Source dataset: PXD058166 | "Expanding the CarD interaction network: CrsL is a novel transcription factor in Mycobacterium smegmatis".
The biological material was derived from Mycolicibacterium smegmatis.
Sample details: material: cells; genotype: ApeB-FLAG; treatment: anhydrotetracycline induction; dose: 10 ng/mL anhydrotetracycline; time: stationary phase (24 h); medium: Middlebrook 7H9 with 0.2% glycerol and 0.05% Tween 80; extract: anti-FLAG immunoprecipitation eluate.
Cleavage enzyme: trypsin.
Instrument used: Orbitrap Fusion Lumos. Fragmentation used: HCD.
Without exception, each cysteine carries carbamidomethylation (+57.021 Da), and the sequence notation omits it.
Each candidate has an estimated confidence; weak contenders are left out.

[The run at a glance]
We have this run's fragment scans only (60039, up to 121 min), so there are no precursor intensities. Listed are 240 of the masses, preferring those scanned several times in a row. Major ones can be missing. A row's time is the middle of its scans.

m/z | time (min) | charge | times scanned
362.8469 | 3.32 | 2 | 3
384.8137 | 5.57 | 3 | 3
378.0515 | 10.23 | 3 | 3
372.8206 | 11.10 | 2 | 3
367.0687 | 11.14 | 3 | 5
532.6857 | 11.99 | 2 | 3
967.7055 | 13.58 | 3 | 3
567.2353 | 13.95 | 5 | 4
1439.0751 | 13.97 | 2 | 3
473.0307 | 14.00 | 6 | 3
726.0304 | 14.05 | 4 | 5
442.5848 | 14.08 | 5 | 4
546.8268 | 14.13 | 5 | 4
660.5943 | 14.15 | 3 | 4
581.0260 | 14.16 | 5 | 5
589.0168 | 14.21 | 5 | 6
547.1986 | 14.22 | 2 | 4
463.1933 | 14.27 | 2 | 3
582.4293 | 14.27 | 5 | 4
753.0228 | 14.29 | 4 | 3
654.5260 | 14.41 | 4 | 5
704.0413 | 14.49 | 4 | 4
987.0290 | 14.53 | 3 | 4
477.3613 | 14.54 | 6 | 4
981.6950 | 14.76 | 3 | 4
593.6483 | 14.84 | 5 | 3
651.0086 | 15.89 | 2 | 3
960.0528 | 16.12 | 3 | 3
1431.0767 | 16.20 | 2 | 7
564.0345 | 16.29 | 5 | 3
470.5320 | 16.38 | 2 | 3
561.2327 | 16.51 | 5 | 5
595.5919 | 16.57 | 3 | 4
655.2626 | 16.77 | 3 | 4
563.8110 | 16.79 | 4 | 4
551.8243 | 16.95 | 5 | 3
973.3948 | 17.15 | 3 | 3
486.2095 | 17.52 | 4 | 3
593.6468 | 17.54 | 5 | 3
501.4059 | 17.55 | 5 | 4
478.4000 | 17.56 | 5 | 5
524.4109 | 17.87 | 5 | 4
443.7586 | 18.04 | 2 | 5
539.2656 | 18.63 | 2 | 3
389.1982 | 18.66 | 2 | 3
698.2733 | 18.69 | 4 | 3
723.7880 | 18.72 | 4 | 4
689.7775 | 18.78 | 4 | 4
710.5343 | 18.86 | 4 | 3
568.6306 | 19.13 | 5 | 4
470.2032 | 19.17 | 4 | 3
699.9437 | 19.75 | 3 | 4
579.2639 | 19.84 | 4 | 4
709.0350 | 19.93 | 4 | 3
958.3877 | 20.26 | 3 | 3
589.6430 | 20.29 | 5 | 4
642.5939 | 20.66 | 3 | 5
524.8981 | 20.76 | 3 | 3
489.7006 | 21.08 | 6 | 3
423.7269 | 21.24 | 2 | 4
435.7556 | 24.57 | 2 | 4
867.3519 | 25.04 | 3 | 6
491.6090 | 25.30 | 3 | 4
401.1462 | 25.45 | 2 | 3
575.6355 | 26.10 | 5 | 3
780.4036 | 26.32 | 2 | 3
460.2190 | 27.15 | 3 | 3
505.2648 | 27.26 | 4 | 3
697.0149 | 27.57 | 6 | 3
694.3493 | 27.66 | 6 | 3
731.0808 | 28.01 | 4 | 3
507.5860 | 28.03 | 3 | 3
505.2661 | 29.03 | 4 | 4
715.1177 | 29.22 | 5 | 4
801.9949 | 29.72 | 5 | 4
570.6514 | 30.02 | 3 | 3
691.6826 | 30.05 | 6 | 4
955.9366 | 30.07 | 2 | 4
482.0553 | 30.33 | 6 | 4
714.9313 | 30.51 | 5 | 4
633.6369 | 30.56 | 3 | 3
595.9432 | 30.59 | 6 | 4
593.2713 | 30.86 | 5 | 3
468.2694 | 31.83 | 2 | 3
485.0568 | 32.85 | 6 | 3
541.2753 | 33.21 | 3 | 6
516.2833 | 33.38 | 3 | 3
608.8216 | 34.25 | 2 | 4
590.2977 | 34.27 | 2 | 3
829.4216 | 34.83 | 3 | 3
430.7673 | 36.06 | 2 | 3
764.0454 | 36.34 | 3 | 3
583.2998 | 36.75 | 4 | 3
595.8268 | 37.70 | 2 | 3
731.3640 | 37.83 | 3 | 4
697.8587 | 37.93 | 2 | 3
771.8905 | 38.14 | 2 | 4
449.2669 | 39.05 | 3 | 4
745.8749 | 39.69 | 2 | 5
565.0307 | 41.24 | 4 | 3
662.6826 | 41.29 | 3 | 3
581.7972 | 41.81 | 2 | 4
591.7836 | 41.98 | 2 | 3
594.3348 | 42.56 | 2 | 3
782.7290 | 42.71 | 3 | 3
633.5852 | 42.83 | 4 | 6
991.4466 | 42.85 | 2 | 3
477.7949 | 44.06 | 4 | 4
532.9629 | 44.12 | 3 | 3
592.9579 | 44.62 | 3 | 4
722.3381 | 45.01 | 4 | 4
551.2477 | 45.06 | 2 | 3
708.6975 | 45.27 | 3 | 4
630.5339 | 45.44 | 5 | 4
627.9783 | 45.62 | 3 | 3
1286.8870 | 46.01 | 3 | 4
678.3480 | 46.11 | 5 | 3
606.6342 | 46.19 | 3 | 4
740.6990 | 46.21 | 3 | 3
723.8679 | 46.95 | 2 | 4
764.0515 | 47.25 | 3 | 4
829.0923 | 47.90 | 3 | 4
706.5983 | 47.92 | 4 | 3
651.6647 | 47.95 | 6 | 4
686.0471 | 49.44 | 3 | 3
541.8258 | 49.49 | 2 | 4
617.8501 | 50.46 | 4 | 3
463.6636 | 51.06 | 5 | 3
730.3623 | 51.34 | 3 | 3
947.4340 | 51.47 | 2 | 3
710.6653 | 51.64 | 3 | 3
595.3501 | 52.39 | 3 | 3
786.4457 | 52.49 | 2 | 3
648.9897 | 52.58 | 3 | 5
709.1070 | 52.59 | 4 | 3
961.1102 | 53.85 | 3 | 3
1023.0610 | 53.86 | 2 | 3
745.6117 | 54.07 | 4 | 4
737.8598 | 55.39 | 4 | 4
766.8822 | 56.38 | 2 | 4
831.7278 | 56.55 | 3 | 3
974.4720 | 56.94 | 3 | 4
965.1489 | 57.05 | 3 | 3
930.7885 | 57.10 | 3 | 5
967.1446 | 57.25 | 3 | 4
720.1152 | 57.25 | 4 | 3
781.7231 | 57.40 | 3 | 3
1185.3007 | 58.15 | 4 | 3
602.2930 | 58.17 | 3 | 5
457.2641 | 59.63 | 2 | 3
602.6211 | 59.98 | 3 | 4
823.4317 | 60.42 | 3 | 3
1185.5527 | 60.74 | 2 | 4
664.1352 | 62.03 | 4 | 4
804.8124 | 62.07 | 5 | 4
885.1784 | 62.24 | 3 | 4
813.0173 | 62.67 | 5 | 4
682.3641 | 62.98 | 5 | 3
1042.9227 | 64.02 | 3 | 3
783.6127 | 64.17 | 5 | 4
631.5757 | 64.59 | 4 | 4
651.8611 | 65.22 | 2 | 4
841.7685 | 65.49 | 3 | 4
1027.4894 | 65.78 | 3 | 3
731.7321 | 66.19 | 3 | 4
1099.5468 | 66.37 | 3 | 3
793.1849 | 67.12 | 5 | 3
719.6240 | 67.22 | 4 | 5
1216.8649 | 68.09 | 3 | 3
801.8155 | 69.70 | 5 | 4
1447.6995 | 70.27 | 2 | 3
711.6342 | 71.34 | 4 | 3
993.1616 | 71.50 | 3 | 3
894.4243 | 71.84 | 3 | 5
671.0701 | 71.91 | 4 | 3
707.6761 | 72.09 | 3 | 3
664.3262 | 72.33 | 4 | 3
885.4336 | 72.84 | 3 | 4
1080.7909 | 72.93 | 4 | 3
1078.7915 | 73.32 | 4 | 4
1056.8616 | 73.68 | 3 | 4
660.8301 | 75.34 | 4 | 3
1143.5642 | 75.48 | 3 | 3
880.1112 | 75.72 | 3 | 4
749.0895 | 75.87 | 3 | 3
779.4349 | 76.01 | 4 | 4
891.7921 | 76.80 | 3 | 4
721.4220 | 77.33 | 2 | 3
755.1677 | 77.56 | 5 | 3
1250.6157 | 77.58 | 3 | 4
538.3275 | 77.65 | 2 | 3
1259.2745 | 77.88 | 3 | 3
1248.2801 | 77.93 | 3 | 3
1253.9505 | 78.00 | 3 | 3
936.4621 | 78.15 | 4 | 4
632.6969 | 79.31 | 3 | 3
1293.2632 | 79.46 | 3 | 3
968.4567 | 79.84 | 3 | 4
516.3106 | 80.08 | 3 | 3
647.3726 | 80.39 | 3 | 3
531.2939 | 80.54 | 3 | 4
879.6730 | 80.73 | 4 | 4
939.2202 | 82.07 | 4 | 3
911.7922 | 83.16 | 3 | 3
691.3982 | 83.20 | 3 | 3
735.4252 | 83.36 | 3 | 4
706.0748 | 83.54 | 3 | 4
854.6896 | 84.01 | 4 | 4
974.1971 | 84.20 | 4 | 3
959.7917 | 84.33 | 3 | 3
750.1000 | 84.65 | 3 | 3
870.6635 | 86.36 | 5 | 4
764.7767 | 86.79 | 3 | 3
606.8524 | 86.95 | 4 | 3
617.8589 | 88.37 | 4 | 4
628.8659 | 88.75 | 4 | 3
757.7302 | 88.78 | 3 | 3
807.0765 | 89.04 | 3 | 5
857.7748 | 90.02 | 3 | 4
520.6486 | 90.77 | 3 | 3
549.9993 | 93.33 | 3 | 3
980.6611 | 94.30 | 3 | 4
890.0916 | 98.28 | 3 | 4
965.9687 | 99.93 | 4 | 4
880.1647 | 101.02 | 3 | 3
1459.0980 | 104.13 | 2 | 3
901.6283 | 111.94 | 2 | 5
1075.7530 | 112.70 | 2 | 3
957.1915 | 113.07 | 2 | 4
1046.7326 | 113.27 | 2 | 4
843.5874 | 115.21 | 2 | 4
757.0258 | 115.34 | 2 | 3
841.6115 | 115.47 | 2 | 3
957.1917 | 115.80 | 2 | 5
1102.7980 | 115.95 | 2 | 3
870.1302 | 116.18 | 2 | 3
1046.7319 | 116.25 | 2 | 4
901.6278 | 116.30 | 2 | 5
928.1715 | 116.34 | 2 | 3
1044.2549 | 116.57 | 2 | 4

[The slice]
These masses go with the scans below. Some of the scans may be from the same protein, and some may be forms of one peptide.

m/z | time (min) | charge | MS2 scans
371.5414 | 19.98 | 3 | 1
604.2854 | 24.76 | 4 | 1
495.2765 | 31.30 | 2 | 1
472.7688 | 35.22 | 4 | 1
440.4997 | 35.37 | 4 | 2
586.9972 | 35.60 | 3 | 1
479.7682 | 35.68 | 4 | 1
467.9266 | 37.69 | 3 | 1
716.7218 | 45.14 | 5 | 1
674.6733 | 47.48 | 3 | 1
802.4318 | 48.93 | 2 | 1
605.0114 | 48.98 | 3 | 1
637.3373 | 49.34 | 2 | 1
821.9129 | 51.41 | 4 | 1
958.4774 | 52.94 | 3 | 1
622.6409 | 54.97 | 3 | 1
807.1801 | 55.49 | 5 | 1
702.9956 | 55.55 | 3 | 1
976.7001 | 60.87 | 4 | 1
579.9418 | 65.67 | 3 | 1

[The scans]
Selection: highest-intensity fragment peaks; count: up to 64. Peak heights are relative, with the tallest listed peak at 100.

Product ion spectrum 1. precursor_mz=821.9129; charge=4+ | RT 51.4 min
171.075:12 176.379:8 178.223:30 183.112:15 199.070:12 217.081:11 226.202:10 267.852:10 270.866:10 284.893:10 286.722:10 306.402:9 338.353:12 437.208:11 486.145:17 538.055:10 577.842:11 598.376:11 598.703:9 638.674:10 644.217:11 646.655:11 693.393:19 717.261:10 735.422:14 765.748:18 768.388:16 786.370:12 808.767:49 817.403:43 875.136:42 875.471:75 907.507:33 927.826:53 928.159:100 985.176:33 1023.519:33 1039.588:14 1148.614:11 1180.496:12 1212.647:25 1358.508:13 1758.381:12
Best candidate: ESDGDGTTVESEHKLTEIAMGVRNPVMLIR
Assignment confidence: 60%
Could also be: another sequence or form (40%)
Protein: Cytochrome bc1 complex Rieske iron-sulfur subunit (qcrA, I7GD61), if the peptide is right
Assigned peaks: {"b_2-H2O": 199.070, "b_2": 217.081, "b_5-H2O": 486.145, "y_10(2+)": 577.842, "b_7-H2O": 644.217, "y_18(3+)": 693.393, "y_13(2+)": 735.422, "precursor-H2O(4+)": 817.403, "y_23(3+)": 875.136, "y_23(3+) iso1": 875.471, "y_25(3+)": 927.826, "y_25(3+) iso1": 928.159, "y_27(3+)": 985.176, "y_28(3+)": 1023.519, "y_18(2+)": 1039.588}

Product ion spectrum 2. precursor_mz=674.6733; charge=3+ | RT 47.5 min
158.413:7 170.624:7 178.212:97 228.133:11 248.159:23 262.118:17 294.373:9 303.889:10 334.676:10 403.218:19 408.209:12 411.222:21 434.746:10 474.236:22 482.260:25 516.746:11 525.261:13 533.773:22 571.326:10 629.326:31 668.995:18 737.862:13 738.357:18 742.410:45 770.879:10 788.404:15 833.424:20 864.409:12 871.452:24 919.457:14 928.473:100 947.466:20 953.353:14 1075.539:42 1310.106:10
Best candidate: RKGQESFNFGELFAYTK
Assignment confidence: 99%
Could also be: n/a
Protein: Cytochrome bc1 complex Rieske iron-sulfur subunit (qcrA, I7GD61)
Assigned peaks: {"y_2": 248.159, "internal-FN": 262.118, "b_6-H2O(2+)": 334.676, "b_7-H2O(2+)": 408.209, "y_3": 411.222, "b_8(2+)": 474.236, "y_4": 482.260, "y_5": 629.326, "precursor-NH3(3+)": 668.995, "y_6": 742.410, "b_13(2+)": 770.879, "b_7": 833.424, "y_7": 871.452, "y_8": 928.473, "b_8": 947.466, "y_9": 1075.539}

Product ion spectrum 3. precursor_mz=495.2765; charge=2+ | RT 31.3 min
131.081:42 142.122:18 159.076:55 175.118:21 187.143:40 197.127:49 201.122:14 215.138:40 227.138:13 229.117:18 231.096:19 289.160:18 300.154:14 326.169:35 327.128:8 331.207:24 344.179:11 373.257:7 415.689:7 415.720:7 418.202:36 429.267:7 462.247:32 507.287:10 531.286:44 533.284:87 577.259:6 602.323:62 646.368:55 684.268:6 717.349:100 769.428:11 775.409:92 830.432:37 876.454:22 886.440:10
Best candidate: LTEIAMGVR
Assignment confidence: 99%
Could also be: n/a
Protein: Cytochrome bc1 complex Rieske iron-sulfur subunit (qcrA, I7GD61)
Assigned peaks: {"y_1": 175.118, "a_2": 187.143, "b_2-H2O": 197.127, "b_2": 215.138, "internal-TE": 231.096, "b_3-H2O": 326.169, "y_3": 331.207, "b_3": 344.179, "y_4": 462.247, "y_5": 533.284, "y_6": 646.368, "y_7": 775.409, "y_8": 876.454}
Likely co-fragmented peptide: SALDALENR (2+, m/z 494.76): b_2 159.076, y_2 289.160, y_3 418.202, y_4 531.286, y_5 602.323, y_6 717.349, y_7 830.432

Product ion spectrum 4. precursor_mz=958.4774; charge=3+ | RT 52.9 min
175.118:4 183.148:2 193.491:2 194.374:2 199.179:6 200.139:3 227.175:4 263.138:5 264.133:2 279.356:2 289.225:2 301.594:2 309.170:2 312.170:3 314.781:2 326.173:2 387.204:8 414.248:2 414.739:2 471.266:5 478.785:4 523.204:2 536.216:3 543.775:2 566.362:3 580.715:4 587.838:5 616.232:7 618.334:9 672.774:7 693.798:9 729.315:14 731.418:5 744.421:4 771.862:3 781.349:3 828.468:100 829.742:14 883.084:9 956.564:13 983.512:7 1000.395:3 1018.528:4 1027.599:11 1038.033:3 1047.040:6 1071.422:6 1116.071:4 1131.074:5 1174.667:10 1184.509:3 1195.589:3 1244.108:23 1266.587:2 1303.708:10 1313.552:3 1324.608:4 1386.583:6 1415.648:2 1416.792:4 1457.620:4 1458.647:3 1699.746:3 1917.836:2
Best candidate: ILCPCHQSQFDALEFAKPIFGPAAR
Assignment confidence: 99%
Could also be: n/a
Protein: Cytochrome bc1 complex Rieske iron-sulfur subunit (qcrA, I7GD61)
Assigned peaks: {"y_1": 175.118, "a_2": 199.179, "internal-AK": 200.139, "b_2": 227.175, "b_3": 387.204, "y_4": 414.248, "y_8(2+)": 414.739, "y_5": 471.266, "y_9(2+)": 478.785, "internal-PCHQ": 523.204, "y_11(2+)": 587.838, "y_6": 618.334, "b_11(2+)": 693.798, "b_12(2+)": 729.315, "y_7": 731.418, "y_14(2+)": 744.421, "b_6": 781.349, "y_8": 828.468, "y_22(3+)": 829.742, "y_23(3+)": 883.084, "y_9": 956.564, "y_10": 1027.599, "y_19-H2O(2+)": 1038.033, "y_19(2+)": 1047.040, "y_11": 1174.667, "y_21(2+)": 1195.589, "y_22(2+)": 1244.108, "y_12": 1303.708, "b_11": 1386.583, "y_13": 1416.792, "b_12": 1457.620, "b_14": 1699.746, "b_16": 1917.836}

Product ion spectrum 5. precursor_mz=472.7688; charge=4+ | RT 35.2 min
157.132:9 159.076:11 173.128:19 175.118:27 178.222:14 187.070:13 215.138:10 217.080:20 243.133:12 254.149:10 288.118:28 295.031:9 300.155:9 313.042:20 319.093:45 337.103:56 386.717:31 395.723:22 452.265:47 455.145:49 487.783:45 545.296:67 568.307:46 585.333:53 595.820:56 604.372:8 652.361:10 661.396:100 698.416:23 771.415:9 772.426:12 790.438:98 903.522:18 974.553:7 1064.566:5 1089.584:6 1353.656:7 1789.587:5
Best candidate: KTVAANLTDALEGSTLKR
Assignment confidence: 99%
Could also be: n/a
Protein: Cytochrome bc1 complex Rieske iron-sulfur subunit (qcrA, I7GD61)
Assigned peaks: {"internal-DA-CO": 159.076, "y_1": 175.118, "internal-DA": 187.070, "internal-LT": 215.138, "internal-TD": 217.080, "internal-LE": 243.133, "internal-TDA": 288.118, "internal-DAL": 300.155, "y_7-H2O(2+)": 386.717, "y_7(2+)": 395.723, "y_8(2+)": 452.265, "y_9(2+)": 487.783, "y_10(2+)": 545.296, "b_6-NH3": 568.307, "b_6": 585.333, "y_11(2+)": 595.820, "y_5": 604.372, "y_12(2+)": 652.361, "y_6": 661.396, "b_7": 698.416, "y_15-H2O(2+)": 771.415, "y_7-H2O": 772.426, "y_7": 790.438, "y_8": 903.522, "y_9": 974.553, "y_10": 1089.584}

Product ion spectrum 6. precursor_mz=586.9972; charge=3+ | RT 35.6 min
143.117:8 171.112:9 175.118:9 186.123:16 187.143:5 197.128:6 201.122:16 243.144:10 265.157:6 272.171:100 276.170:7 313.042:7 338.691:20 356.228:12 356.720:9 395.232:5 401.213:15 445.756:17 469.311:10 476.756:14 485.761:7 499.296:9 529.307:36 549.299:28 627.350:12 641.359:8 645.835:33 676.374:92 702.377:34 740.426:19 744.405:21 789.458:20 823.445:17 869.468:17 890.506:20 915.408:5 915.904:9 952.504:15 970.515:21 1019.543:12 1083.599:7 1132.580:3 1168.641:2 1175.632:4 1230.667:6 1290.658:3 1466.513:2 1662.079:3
Best candidate: LGGKIDGVETIFKEPR
Assignment confidence: 99%
Could also be: n/a
Protein: Cytochrome bc1 complex Rieske iron-sulfur subunit (qcrA, I7GD61)
Assigned peaks: {"a_2": 143.117, "b_2": 171.112, "y_1": 175.118, "internal-GK": 186.123, "internal-GGK": 243.144, "y_4(2+)": 265.157, "y_2": 272.171, "internal-FK": 276.170, "y_5(2+)": 338.691, "b_4": 356.228, "y_6(2+)": 395.232, "y_3": 401.213, "y_7(2+)": 445.756, "b_5": 469.311, "b_10-H2O(2+)": 476.756, "b_10(2+)": 485.761, "y_4": 529.307, "y_15(3+)": 549.299, "b_7": 641.359, "y_11(2+)": 645.835, "y_5": 676.374, "y_12(2+)": 702.377, "b_8": 740.426, "b_14(2+)": 744.405, "y_6": 789.458, "y_15(2+)": 823.445, "b_9": 869.468, "y_7": 890.506, "b_10-H2O": 952.504, "b_10": 970.515, "y_8": 1019.543, "b_11": 1083.599, "y_10": 1175.632, "b_12": 1230.667, "y_11": 1290.658}

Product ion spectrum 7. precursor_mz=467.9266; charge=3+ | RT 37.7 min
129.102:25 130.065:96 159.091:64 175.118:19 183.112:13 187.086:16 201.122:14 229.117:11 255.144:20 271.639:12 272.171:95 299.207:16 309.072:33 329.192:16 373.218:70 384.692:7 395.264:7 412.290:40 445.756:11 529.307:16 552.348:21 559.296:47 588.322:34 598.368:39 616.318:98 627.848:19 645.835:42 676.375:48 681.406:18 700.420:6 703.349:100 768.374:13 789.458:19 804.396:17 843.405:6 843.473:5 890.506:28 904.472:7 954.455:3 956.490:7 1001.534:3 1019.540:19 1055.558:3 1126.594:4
Best candidate: KAVLWTSGWTPR
Assignment confidence: 99%
Could also be: n/a
Protein: Cytochrome bc1 complex Rieske iron-sulfur subunit (qcrA, I7GD61)
Assigned peaks: {"immonium W": 159.091, "y_1": 175.118, "b_2-NH3": 183.112, "y_2-NH3": 255.144, "y_4-NH3(2+)": 271.639, "y_2": 272.171, "b_3": 299.207, "y_3": 373.218, "b_4-NH3": 395.264, "b_4": 412.290, "y_4": 559.296, "b_5": 598.368, "y_5": 616.318, "b_6-H2O": 681.406, "y_6": 703.349, "y_7": 804.396, "b_8": 843.473}
Likely co-fragmented peptide: IDGVETIFKEPR (3+, m/z 468.59): b_2 229.117, y_4 529.307, y_5 676.375, y_6 789.458, y_7 890.506

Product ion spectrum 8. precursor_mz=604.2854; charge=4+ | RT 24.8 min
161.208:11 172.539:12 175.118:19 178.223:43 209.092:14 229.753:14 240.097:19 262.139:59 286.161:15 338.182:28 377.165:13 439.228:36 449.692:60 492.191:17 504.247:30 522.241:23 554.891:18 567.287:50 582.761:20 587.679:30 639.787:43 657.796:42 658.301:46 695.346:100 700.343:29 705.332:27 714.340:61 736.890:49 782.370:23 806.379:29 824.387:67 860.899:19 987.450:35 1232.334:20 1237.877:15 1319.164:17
Best candidate: TKVCSHLGCPSSLYEQQTYR
Assignment confidence: 90%
Could also be: n/a
Protein: Cytochrome bc1 complex Rieske iron-sulfur subunit (qcrA, I7GD61)
Assigned peaks: {"y_1": 175.118, "y_2": 338.182, "y_3": 439.228, "b_9(2+)": 522.241, "y_4": 567.287, "b_12(2+)": 657.796, "b_12(2+) iso1": 658.301, "y_5": 695.346, "b_13-H2O(2+)": 705.332, "b_13(2+)": 714.340, "y_6-H2O": 806.379, "y_6": 824.387, "y_7": 987.450}

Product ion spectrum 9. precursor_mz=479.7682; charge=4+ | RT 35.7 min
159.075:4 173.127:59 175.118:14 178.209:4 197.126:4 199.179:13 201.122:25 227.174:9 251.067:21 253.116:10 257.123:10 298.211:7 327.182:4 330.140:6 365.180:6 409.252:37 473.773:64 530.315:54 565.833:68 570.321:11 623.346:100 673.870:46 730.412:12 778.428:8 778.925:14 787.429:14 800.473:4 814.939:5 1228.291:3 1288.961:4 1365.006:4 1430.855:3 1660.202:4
Best candidate: TVAANLTDALEGSTLKRR
Assignment confidence: 99%
Could also be: n/a
Protein: Cytochrome bc1 complex Rieske iron-sulfur subunit (qcrA, I7GD61)
Assigned peaks: {"a_2": 173.127, "y_1": 175.118, "b_2": 201.122, "internal-AAN": 257.123, "y_7(2+)": 409.252, "y_8(2+)": 473.773, "y_9(2+)": 530.315, "y_10(2+)": 565.833, "b_6": 570.321, "y_11(2+)": 623.346, "y_12(2+)": 673.870, "y_13(2+)": 730.412, "y_14-H2O(2+)": 778.428, "y_14-NH3(2+)": 778.925, "y_14(2+)": 787.429, "y_7-NH3": 800.473}

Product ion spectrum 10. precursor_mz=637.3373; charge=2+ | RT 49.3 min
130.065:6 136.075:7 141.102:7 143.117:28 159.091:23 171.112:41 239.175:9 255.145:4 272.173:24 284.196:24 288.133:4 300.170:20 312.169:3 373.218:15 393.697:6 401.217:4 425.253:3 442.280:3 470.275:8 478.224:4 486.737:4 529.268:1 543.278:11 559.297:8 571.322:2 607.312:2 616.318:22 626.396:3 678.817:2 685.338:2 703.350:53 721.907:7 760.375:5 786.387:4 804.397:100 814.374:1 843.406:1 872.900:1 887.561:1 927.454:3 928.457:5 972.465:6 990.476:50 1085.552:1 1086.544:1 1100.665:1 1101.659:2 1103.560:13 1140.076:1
Compared with scan 7, this peptide measures about 128.10 Da lighter. The peaks in common include scan 7's y_2, y_3, y_4, y_5, y_6 and y_7. Moved by the same mass: scan 7's b_3 to 171.112 (b_2 here), b_4 to 284.196 (b_3 here), b_5 to 470.275 (b_4 here).
Best candidate: AVLWTSGWTPR
Assignment confidence: 99%
Could also be: n/a
Protein: Cytochrome bc1 complex Rieske iron-sulfur subunit (qcrA, I7GD61)
Assigned peaks: {"a_2": 143.117, "immonium W": 159.091, "b_2": 171.112, "y_2-NH3": 255.145, "y_2": 272.173, "b_3": 284.196, "internal-WT": 288.133, "internal-LW": 300.170, "y_3": 373.218, "y_7-H2O(2+)": 393.697, "internal-LWT": 401.217, "a_4": 442.280, "b_4": 470.275, "y_8-H2O(2+)": 486.737, "y_9-H2O(2+)": 543.278, "y_4": 559.297, "b_5": 571.322, "y_5": 616.318, "y_6-H2O": 685.338, "y_6": 703.350, "y_7-H2O": 786.387, "y_7": 804.397, "y_8-H2O": 972.465, "y_8": 990.476, "y_9-H2O": 1085.552, "y_9": 1103.560}

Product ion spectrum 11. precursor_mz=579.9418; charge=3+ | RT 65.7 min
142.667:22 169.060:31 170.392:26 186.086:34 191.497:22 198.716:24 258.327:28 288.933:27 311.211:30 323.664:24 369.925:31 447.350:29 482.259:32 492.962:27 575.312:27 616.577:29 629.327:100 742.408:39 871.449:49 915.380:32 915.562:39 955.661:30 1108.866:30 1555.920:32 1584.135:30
Relative to scan 2, this peptide measures about 284.19 Da lighter. The peaks in common include that scan's y_4, y_5, y_6 and y_7.
Best candidate: GQESFNFGELFAYTK
Assignment confidence: 90%
Could also be: n/a
Protein: Cytochrome bc1 complex Rieske iron-sulfur subunit (qcrA, I7GD61)
Assigned peaks: {"b_2-NH3": 169.060, "b_2": 186.086, "y_4": 482.259, "y_5": 629.327, "y_6": 742.408, "y_7": 871.449}

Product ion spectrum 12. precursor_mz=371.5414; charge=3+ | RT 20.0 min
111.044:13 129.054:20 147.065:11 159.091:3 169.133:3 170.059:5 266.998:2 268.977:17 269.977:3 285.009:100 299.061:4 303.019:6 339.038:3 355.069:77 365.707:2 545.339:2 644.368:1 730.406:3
Best candidate: WPVPGTKAEK
Assignment confidence: 60%
Could also be: another sequence or form (40%)
Protein: Cytochrome bc1 complex Rieske iron-sulfur subunit (qcrA, I7GD61), if the peptide is right
Assigned peaks: {"immonium W": 159.091, "y_7(2+)": 365.707, "y_7": 730.406}

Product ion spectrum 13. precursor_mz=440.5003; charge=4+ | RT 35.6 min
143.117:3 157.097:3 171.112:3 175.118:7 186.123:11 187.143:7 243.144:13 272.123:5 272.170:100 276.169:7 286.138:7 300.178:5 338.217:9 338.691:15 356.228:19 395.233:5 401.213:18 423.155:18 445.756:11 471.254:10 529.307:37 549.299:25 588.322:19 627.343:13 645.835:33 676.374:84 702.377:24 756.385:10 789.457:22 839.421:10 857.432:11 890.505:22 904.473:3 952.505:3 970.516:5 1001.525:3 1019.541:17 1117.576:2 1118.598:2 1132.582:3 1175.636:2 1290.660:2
Same neutral mass as scan 6, at another charge and at about the same time. Shared peaks include scan 6's y_7, y_7(2+), y_8, y_10, y_11, y_11(2+), y_12(2+) and y_15(3+).
Best candidate: LGGKIDGVETIFKEPR
Assignment confidence: 99%
Could also be: n/a
Protein: Cytochrome bc1 complex Rieske iron-sulfur subunit (qcrA, I7GD61)
Assigned peaks: {"a_2": 143.117, "internal-GV": 157.097, "b_2": 171.112, "y_1": 175.118, "internal-GK": 186.123, "internal-GGK": 243.144, "internal-DGV": 272.123, "y_2": 272.170, "internal-FK": 276.169, "internal-IDG": 286.138, "b_4-H2O": 338.217, "y_5(2+)": 338.691, "b_4": 356.228, "y_6(2+)": 395.233, "y_3": 401.213, "y_7(2+)": 445.756, "y_4": 529.307, "y_15(3+)": 549.299, "y_10(2+)": 588.322, "y_11(2+)": 645.835, "y_5": 676.374, "y_12(2+)": 702.377, "y_6": 789.457, "y_7": 890.505, "b_10-H2O": 952.505, "b_10": 970.516, "y_8": 1019.541, "y_10": 1175.636, "y_11": 1290.660}

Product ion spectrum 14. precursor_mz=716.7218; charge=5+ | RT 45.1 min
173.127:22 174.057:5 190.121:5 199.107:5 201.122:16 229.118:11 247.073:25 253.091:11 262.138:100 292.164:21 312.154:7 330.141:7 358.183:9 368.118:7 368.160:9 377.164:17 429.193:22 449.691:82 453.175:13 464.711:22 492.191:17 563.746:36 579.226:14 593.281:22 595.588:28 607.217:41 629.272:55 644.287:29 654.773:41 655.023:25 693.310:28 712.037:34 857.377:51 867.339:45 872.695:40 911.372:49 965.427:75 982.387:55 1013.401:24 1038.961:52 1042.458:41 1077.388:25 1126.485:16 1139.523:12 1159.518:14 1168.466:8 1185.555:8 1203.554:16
Best candidate: MRPEDIDAGGMETVFPWRESDGDGTTVESEHK with an M+1 precursor
Assignment confidence: 90%
Could also be: n/a
Protein: Cytochrome bc1 complex Rieske iron-sulfur subunit (qcrA, I7GD61)
Assigned peaks: {"b_7(2+)": 429.193, "b_8(2+)": 464.711, "b_5": 629.272, "b_7": 857.377, "y_17(2+)": 965.427, "y_18(2+)": 1038.961, "b_10": 1042.458, "y_11": 1159.518}

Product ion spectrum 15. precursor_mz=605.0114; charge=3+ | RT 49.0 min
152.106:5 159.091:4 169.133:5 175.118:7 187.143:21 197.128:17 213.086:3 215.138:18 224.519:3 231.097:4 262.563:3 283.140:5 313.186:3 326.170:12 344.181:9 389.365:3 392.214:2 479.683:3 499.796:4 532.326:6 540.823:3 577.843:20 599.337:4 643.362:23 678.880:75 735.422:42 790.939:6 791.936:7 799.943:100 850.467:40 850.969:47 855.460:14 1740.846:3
Against scan 3, this peptide measures about 823.47 Da heavier. The peaks in common include that scan's b_2, b_3 and y_1.
Best candidate: LTEIAMGVRNPVMLIR
Assignment confidence: 99%
Could also be: n/a
Protein: Cytochrome bc1 complex Rieske iron-sulfur subunit (qcrA, I7GD61)
Assigned peaks: {"y_1": 175.118, "a_2": 187.143, "b_2-H2O": 197.128, "internal-TE-H2O": 213.086, "b_2": 215.138, "internal-TE": 231.097, "b_3-H2O": 326.170, "b_3": 344.181, "y_8(2+)": 499.796, "y_4": 532.326, "y_9-NH3(2+)": 540.823, "y_10(2+)": 577.843, "precursor-NH3(3+)": 599.337, "y_11(2+)": 643.362, "y_12(2+)": 678.880, "y_13(2+)": 735.422, "y_14-H2O(2+)": 790.939, "y_14(2+)": 799.943, "y_15(2+)": 850.467, "y_15(2+) iso1": 850.969}

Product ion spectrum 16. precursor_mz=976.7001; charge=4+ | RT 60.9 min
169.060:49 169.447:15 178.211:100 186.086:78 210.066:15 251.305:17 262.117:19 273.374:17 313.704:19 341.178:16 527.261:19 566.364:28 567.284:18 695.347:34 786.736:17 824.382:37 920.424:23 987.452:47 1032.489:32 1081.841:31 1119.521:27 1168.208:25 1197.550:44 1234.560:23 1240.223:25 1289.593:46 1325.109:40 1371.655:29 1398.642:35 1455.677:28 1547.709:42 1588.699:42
Against scan 8, the neutral mass is about 1489.66 Da heavier. Recurring here: scan 8's y_4, y_5, y_6 and y_7.
Best candidate: GQESFNFGELFAYTKVCSHLGCPSSLYEQQTYR
Assignment confidence: 90%
Could also be: n/a
Protein: Cytochrome bc1 complex Rieske iron-sulfur subunit (qcrA, I7GD61)
Assigned peaks: {"b_2-NH3": 169.060, "b_2": 186.086, "internal-FN": 262.117, "y_4": 567.284, "y_5": 695.347, "y_6": 824.382, "y_7": 987.452, "y_29(3+)": 1168.208, "y_31(3+)": 1240.223, "y_11": 1371.655, "y_26(2+)": 1547.709, "y_13": 1588.699}

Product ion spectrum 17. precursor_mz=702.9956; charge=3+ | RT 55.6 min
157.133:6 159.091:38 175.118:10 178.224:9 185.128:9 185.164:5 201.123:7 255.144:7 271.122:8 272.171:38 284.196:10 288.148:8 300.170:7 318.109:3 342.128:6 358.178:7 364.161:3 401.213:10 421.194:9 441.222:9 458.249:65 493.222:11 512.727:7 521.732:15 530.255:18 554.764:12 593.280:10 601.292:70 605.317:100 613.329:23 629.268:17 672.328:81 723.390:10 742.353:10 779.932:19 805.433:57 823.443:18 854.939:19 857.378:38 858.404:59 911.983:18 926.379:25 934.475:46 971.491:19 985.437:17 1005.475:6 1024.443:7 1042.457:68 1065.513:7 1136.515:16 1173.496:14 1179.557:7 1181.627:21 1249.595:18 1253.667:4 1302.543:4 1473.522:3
Best candidate: MRPEDIDAGGMETVFPWR
Assignment confidence: 95%
Could also be: n/a
Protein: Cytochrome bc1 complex Rieske iron-sulfur subunit (qcrA, I7GD61)
Assigned peaks: {"immonium W": 159.091, "y_1": 175.118, "internal-TV": 201.123, "b_2-NH3": 271.122, "b_2": 288.148, "internal-GME": 318.109, "internal-PED": 342.128, "y_3-NH3": 441.222, "y_3": 458.249, "b_9(2+)": 493.222, "b_10-H2O(2+)": 512.727, "b_10(2+)": 521.732, "y_4": 605.317, "b_5": 629.268, "b_6": 742.353, "y_6": 805.433, "b_7": 857.378, "y_7": 934.475, "b_9": 985.437, "b_10-H2O": 1024.443, "b_10": 1042.457, "y_8": 1065.513, "b_11": 1173.496, "y_10": 1179.557, "b_12": 1302.543}
Likely co-fragmented peptide: MSDPWTHAPILWAAEEPR (3+, m/z 703.01): y_2 272.171, y_3 401.213, y_4 530.255, y_5 601.292, y_6 672.328, y_7 858.404, b_8 926.379, y_8 971.491, b_10 1136.515, y_10 1181.627, b_11 1249.595

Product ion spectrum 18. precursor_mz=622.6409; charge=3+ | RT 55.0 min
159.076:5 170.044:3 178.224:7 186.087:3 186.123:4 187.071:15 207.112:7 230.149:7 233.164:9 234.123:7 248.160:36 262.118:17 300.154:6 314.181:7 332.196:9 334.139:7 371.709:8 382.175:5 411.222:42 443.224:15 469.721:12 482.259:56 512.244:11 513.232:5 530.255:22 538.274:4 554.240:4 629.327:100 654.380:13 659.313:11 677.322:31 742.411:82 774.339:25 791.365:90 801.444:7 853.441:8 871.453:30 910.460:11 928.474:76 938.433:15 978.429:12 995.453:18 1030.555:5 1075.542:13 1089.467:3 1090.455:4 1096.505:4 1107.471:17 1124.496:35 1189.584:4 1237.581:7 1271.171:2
Relative to scan 11, the neutral mass is about 128.10 Da heavier. The peaks in common include that scan's y_4, y_5, y_6 and y_7. Shifted by that mass: that scan's b_2 to 314.181 (b_3 here).
Best candidate: KGQESFNFGELFAYTK
Assignment confidence: 99%
Could also be: n/a
Protein: Cytochrome bc1 complex Rieske iron-sulfur subunit (qcrA, I7GD61)
Assigned peaks: {"internal-GE-CO": 159.076, "internal-GQ": 186.087, "b_2": 186.123, "internal-GE": 187.071, "y_2-H2O": 230.149, "internal-FN-CO": 234.123, "y_2": 248.160, "internal-FN": 262.118, "internal-GEL": 300.154, "b_3": 314.181, "internal-LFA": 332.196, "internal-FGE": 334.139, "y_6(2+)": 371.709, "internal-FAY": 382.175, "y_3": 411.222, "b_4": 443.224, "b_8(2+)": 469.721, "y_4": 482.259, "b_5-H2O": 512.244, "b_5-NH3": 513.232, "b_5": 530.255, "y_9(2+)": 538.274, "b_10-NH3(2+)": 554.240, "y_5": 629.327, "b_6-H2O": 659.313, "b_6": 677.322, "y_6": 742.411, "b_7-NH3": 774.339, "b_7": 791.365, "y_7-H2O": 853.441, "y_7": 871.453, "y_8-H2O": 910.460, "y_8": 928.474, "b_8": 938.433, "b_9-NH3": 978.429, "b_9": 995.453, "y_9": 1075.542, "a_10": 1096.505, "b_10-NH3": 1107.471, "b_10": 1124.496, "y_10": 1189.584, "b_11": 1237.581}

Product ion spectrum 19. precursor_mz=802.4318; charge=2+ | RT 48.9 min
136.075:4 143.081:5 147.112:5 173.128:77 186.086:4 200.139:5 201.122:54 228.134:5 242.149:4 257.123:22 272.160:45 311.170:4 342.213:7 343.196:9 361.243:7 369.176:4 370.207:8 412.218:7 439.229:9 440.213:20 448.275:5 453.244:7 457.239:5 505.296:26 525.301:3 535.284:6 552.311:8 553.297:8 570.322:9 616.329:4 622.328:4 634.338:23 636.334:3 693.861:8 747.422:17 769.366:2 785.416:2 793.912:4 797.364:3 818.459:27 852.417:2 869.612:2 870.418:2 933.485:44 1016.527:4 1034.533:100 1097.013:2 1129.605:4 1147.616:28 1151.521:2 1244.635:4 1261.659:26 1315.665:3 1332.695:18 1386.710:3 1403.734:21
Best candidate: TVAANLTDALEGSTLK
Assignment confidence: 99%
Could also be: n/a
Protein: Cytochrome bc1 complex Rieske iron-sulfur subunit (qcrA, I7GD61)
Assigned peaks: {"internal-AA": 143.081, "y_1": 147.112, "a_2": 173.128, "internal-AN": 186.086, "internal-NL-CO": 200.139, "b_2": 201.122, "internal-NL": 228.134, "internal-VAA": 242.149, "internal-AAN": 257.123, "b_3": 272.160, "b_4": 343.196, "y_3": 361.243, "internal-AANL": 370.207, "b_5-H2O": 439.229, "b_5-NH3": 440.213, "y_4": 448.275, "b_5": 457.239, "y_5": 505.296, "b_6-H2O": 552.311, "b_6-NH3": 553.297, "b_6": 570.322, "y_6-H2O": 616.329, "y_12-H2O(2+)": 622.328, "y_6": 634.338, "y_14-NH3(2+)": 693.861, "y_7": 747.422, "b_8-NH3": 769.366, "precursor-NH3(2+)": 793.912, "y_8": 818.459, "y_9": 933.485, "y_10-H2O": 1016.527, "y_10": 1034.533, "y_11-H2O": 1129.605, "y_11": 1147.616, "y_12-NH3": 1244.635, "y_12": 1261.659, "y_13-NH3": 1315.665, "y_13": 1332.695, "y_14-NH3": 1386.710, "y_14": 1403.734}

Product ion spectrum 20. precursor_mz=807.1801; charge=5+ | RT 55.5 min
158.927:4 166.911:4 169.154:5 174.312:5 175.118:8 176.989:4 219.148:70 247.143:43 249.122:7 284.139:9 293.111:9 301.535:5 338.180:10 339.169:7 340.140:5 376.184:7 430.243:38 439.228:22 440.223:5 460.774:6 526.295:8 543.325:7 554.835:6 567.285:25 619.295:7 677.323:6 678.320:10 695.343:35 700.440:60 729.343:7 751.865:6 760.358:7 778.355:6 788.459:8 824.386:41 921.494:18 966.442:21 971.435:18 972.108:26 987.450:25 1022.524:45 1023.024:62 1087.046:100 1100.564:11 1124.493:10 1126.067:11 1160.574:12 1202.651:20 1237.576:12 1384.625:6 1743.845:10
Against scan 16, the neutral mass is about 128.09 Da heavier. The peaks in common include scan 16's y_4, y_5, y_6 and y_7.
Best candidate: KGQESFNFGELFAYTKVCSHLGCPSSLYEQQTYR
Assignment confidence: 90%
Could also be: n/a
Protein: Cytochrome bc1 complex Rieske iron-sulfur subunit (qcrA, I7GD61)
Assigned peaks: {"y_1": 175.118, "y_2": 338.180, "b_6(2+)": 339.169, "y_3": 439.228, "y_4": 567.285, "b_11(2+)": 619.295, "b_6": 677.323, "y_5-NH3": 678.320, "y_5": 695.343, "y_6": 824.386, "y_7": 987.450, "b_10": 1124.493, "b_11": 1237.576}
Likely co-fragmented peptide: VFESDTVARPDPSTFQVLPWK (3+, m/z 807.08): b_2 247.143, b_3 376.184, y_3 430.243, y_4 543.325, b_7 778.355, y_10 1202.651

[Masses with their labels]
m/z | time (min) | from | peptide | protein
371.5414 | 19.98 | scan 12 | WPVPGTKAEK (uncertain) | qcrA, if the peptide is right
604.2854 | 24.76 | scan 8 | TKVCSHLGCPSSLYEQQTYR | qcrA
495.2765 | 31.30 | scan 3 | LTEIAMGVR | qcrA
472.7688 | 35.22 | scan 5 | KTVAANLTDALEGSTLKR | qcrA
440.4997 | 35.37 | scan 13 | LGGKIDGVETIFKEPR | qcrA
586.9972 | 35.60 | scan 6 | LGGKIDGVETIFKEPR | qcrA
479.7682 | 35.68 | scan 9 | TVAANLTDALEGSTLKRR | qcrA
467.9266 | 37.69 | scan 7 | KAVLWTSGWTPR | qcrA
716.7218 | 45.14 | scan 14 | MRPEDIDAGGMETVFPWRESDGDGTTVESEHK with an M+1 precursor | qcrA
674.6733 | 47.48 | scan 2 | RKGQESFNFGELFAYTK | qcrA
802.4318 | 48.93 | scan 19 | TVAANLTDALEGSTLK | qcrA
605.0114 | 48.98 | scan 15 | LTEIAMGVRNPVMLIR | qcrA
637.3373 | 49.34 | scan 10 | AVLWTSGWTPR | qcrA
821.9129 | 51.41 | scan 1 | ESDGDGTTVESEHKLTEIAMGVRNPVMLIR (uncertain) | qcrA, if the peptide is right
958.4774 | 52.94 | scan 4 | ILCPCHQSQFDALEFAKPIFGPAAR | qcrA
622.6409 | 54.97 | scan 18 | KGQESFNFGELFAYTK | qcrA
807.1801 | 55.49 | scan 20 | KGQESFNFGELFAYTKVCSHLGCPSSLYEQQTYR | qcrA
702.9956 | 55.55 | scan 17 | MRPEDIDAGGMETVFPWR | qcrA
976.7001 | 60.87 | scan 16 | GQESFNFGELFAYTKVCSHLGCPSSLYEQQTYR | qcrA
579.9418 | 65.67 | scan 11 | GQESFNFGELFAYTK | qcrA

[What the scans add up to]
- Scans 2, 3, 4, 5, 6, 7, 8, 9, 10, 11, 13, 14, 15, 16, 17, 18, 19 and 20: 17 peptides of Cytochrome bc1 complex Rieske iron-sulfur subunit (qcrA, I7GD61). These scans cover residues 58-73, 175-193, 235-246, 269-316 and 328-387 of its 421 residues. Scans 1 and 12 may belong here too.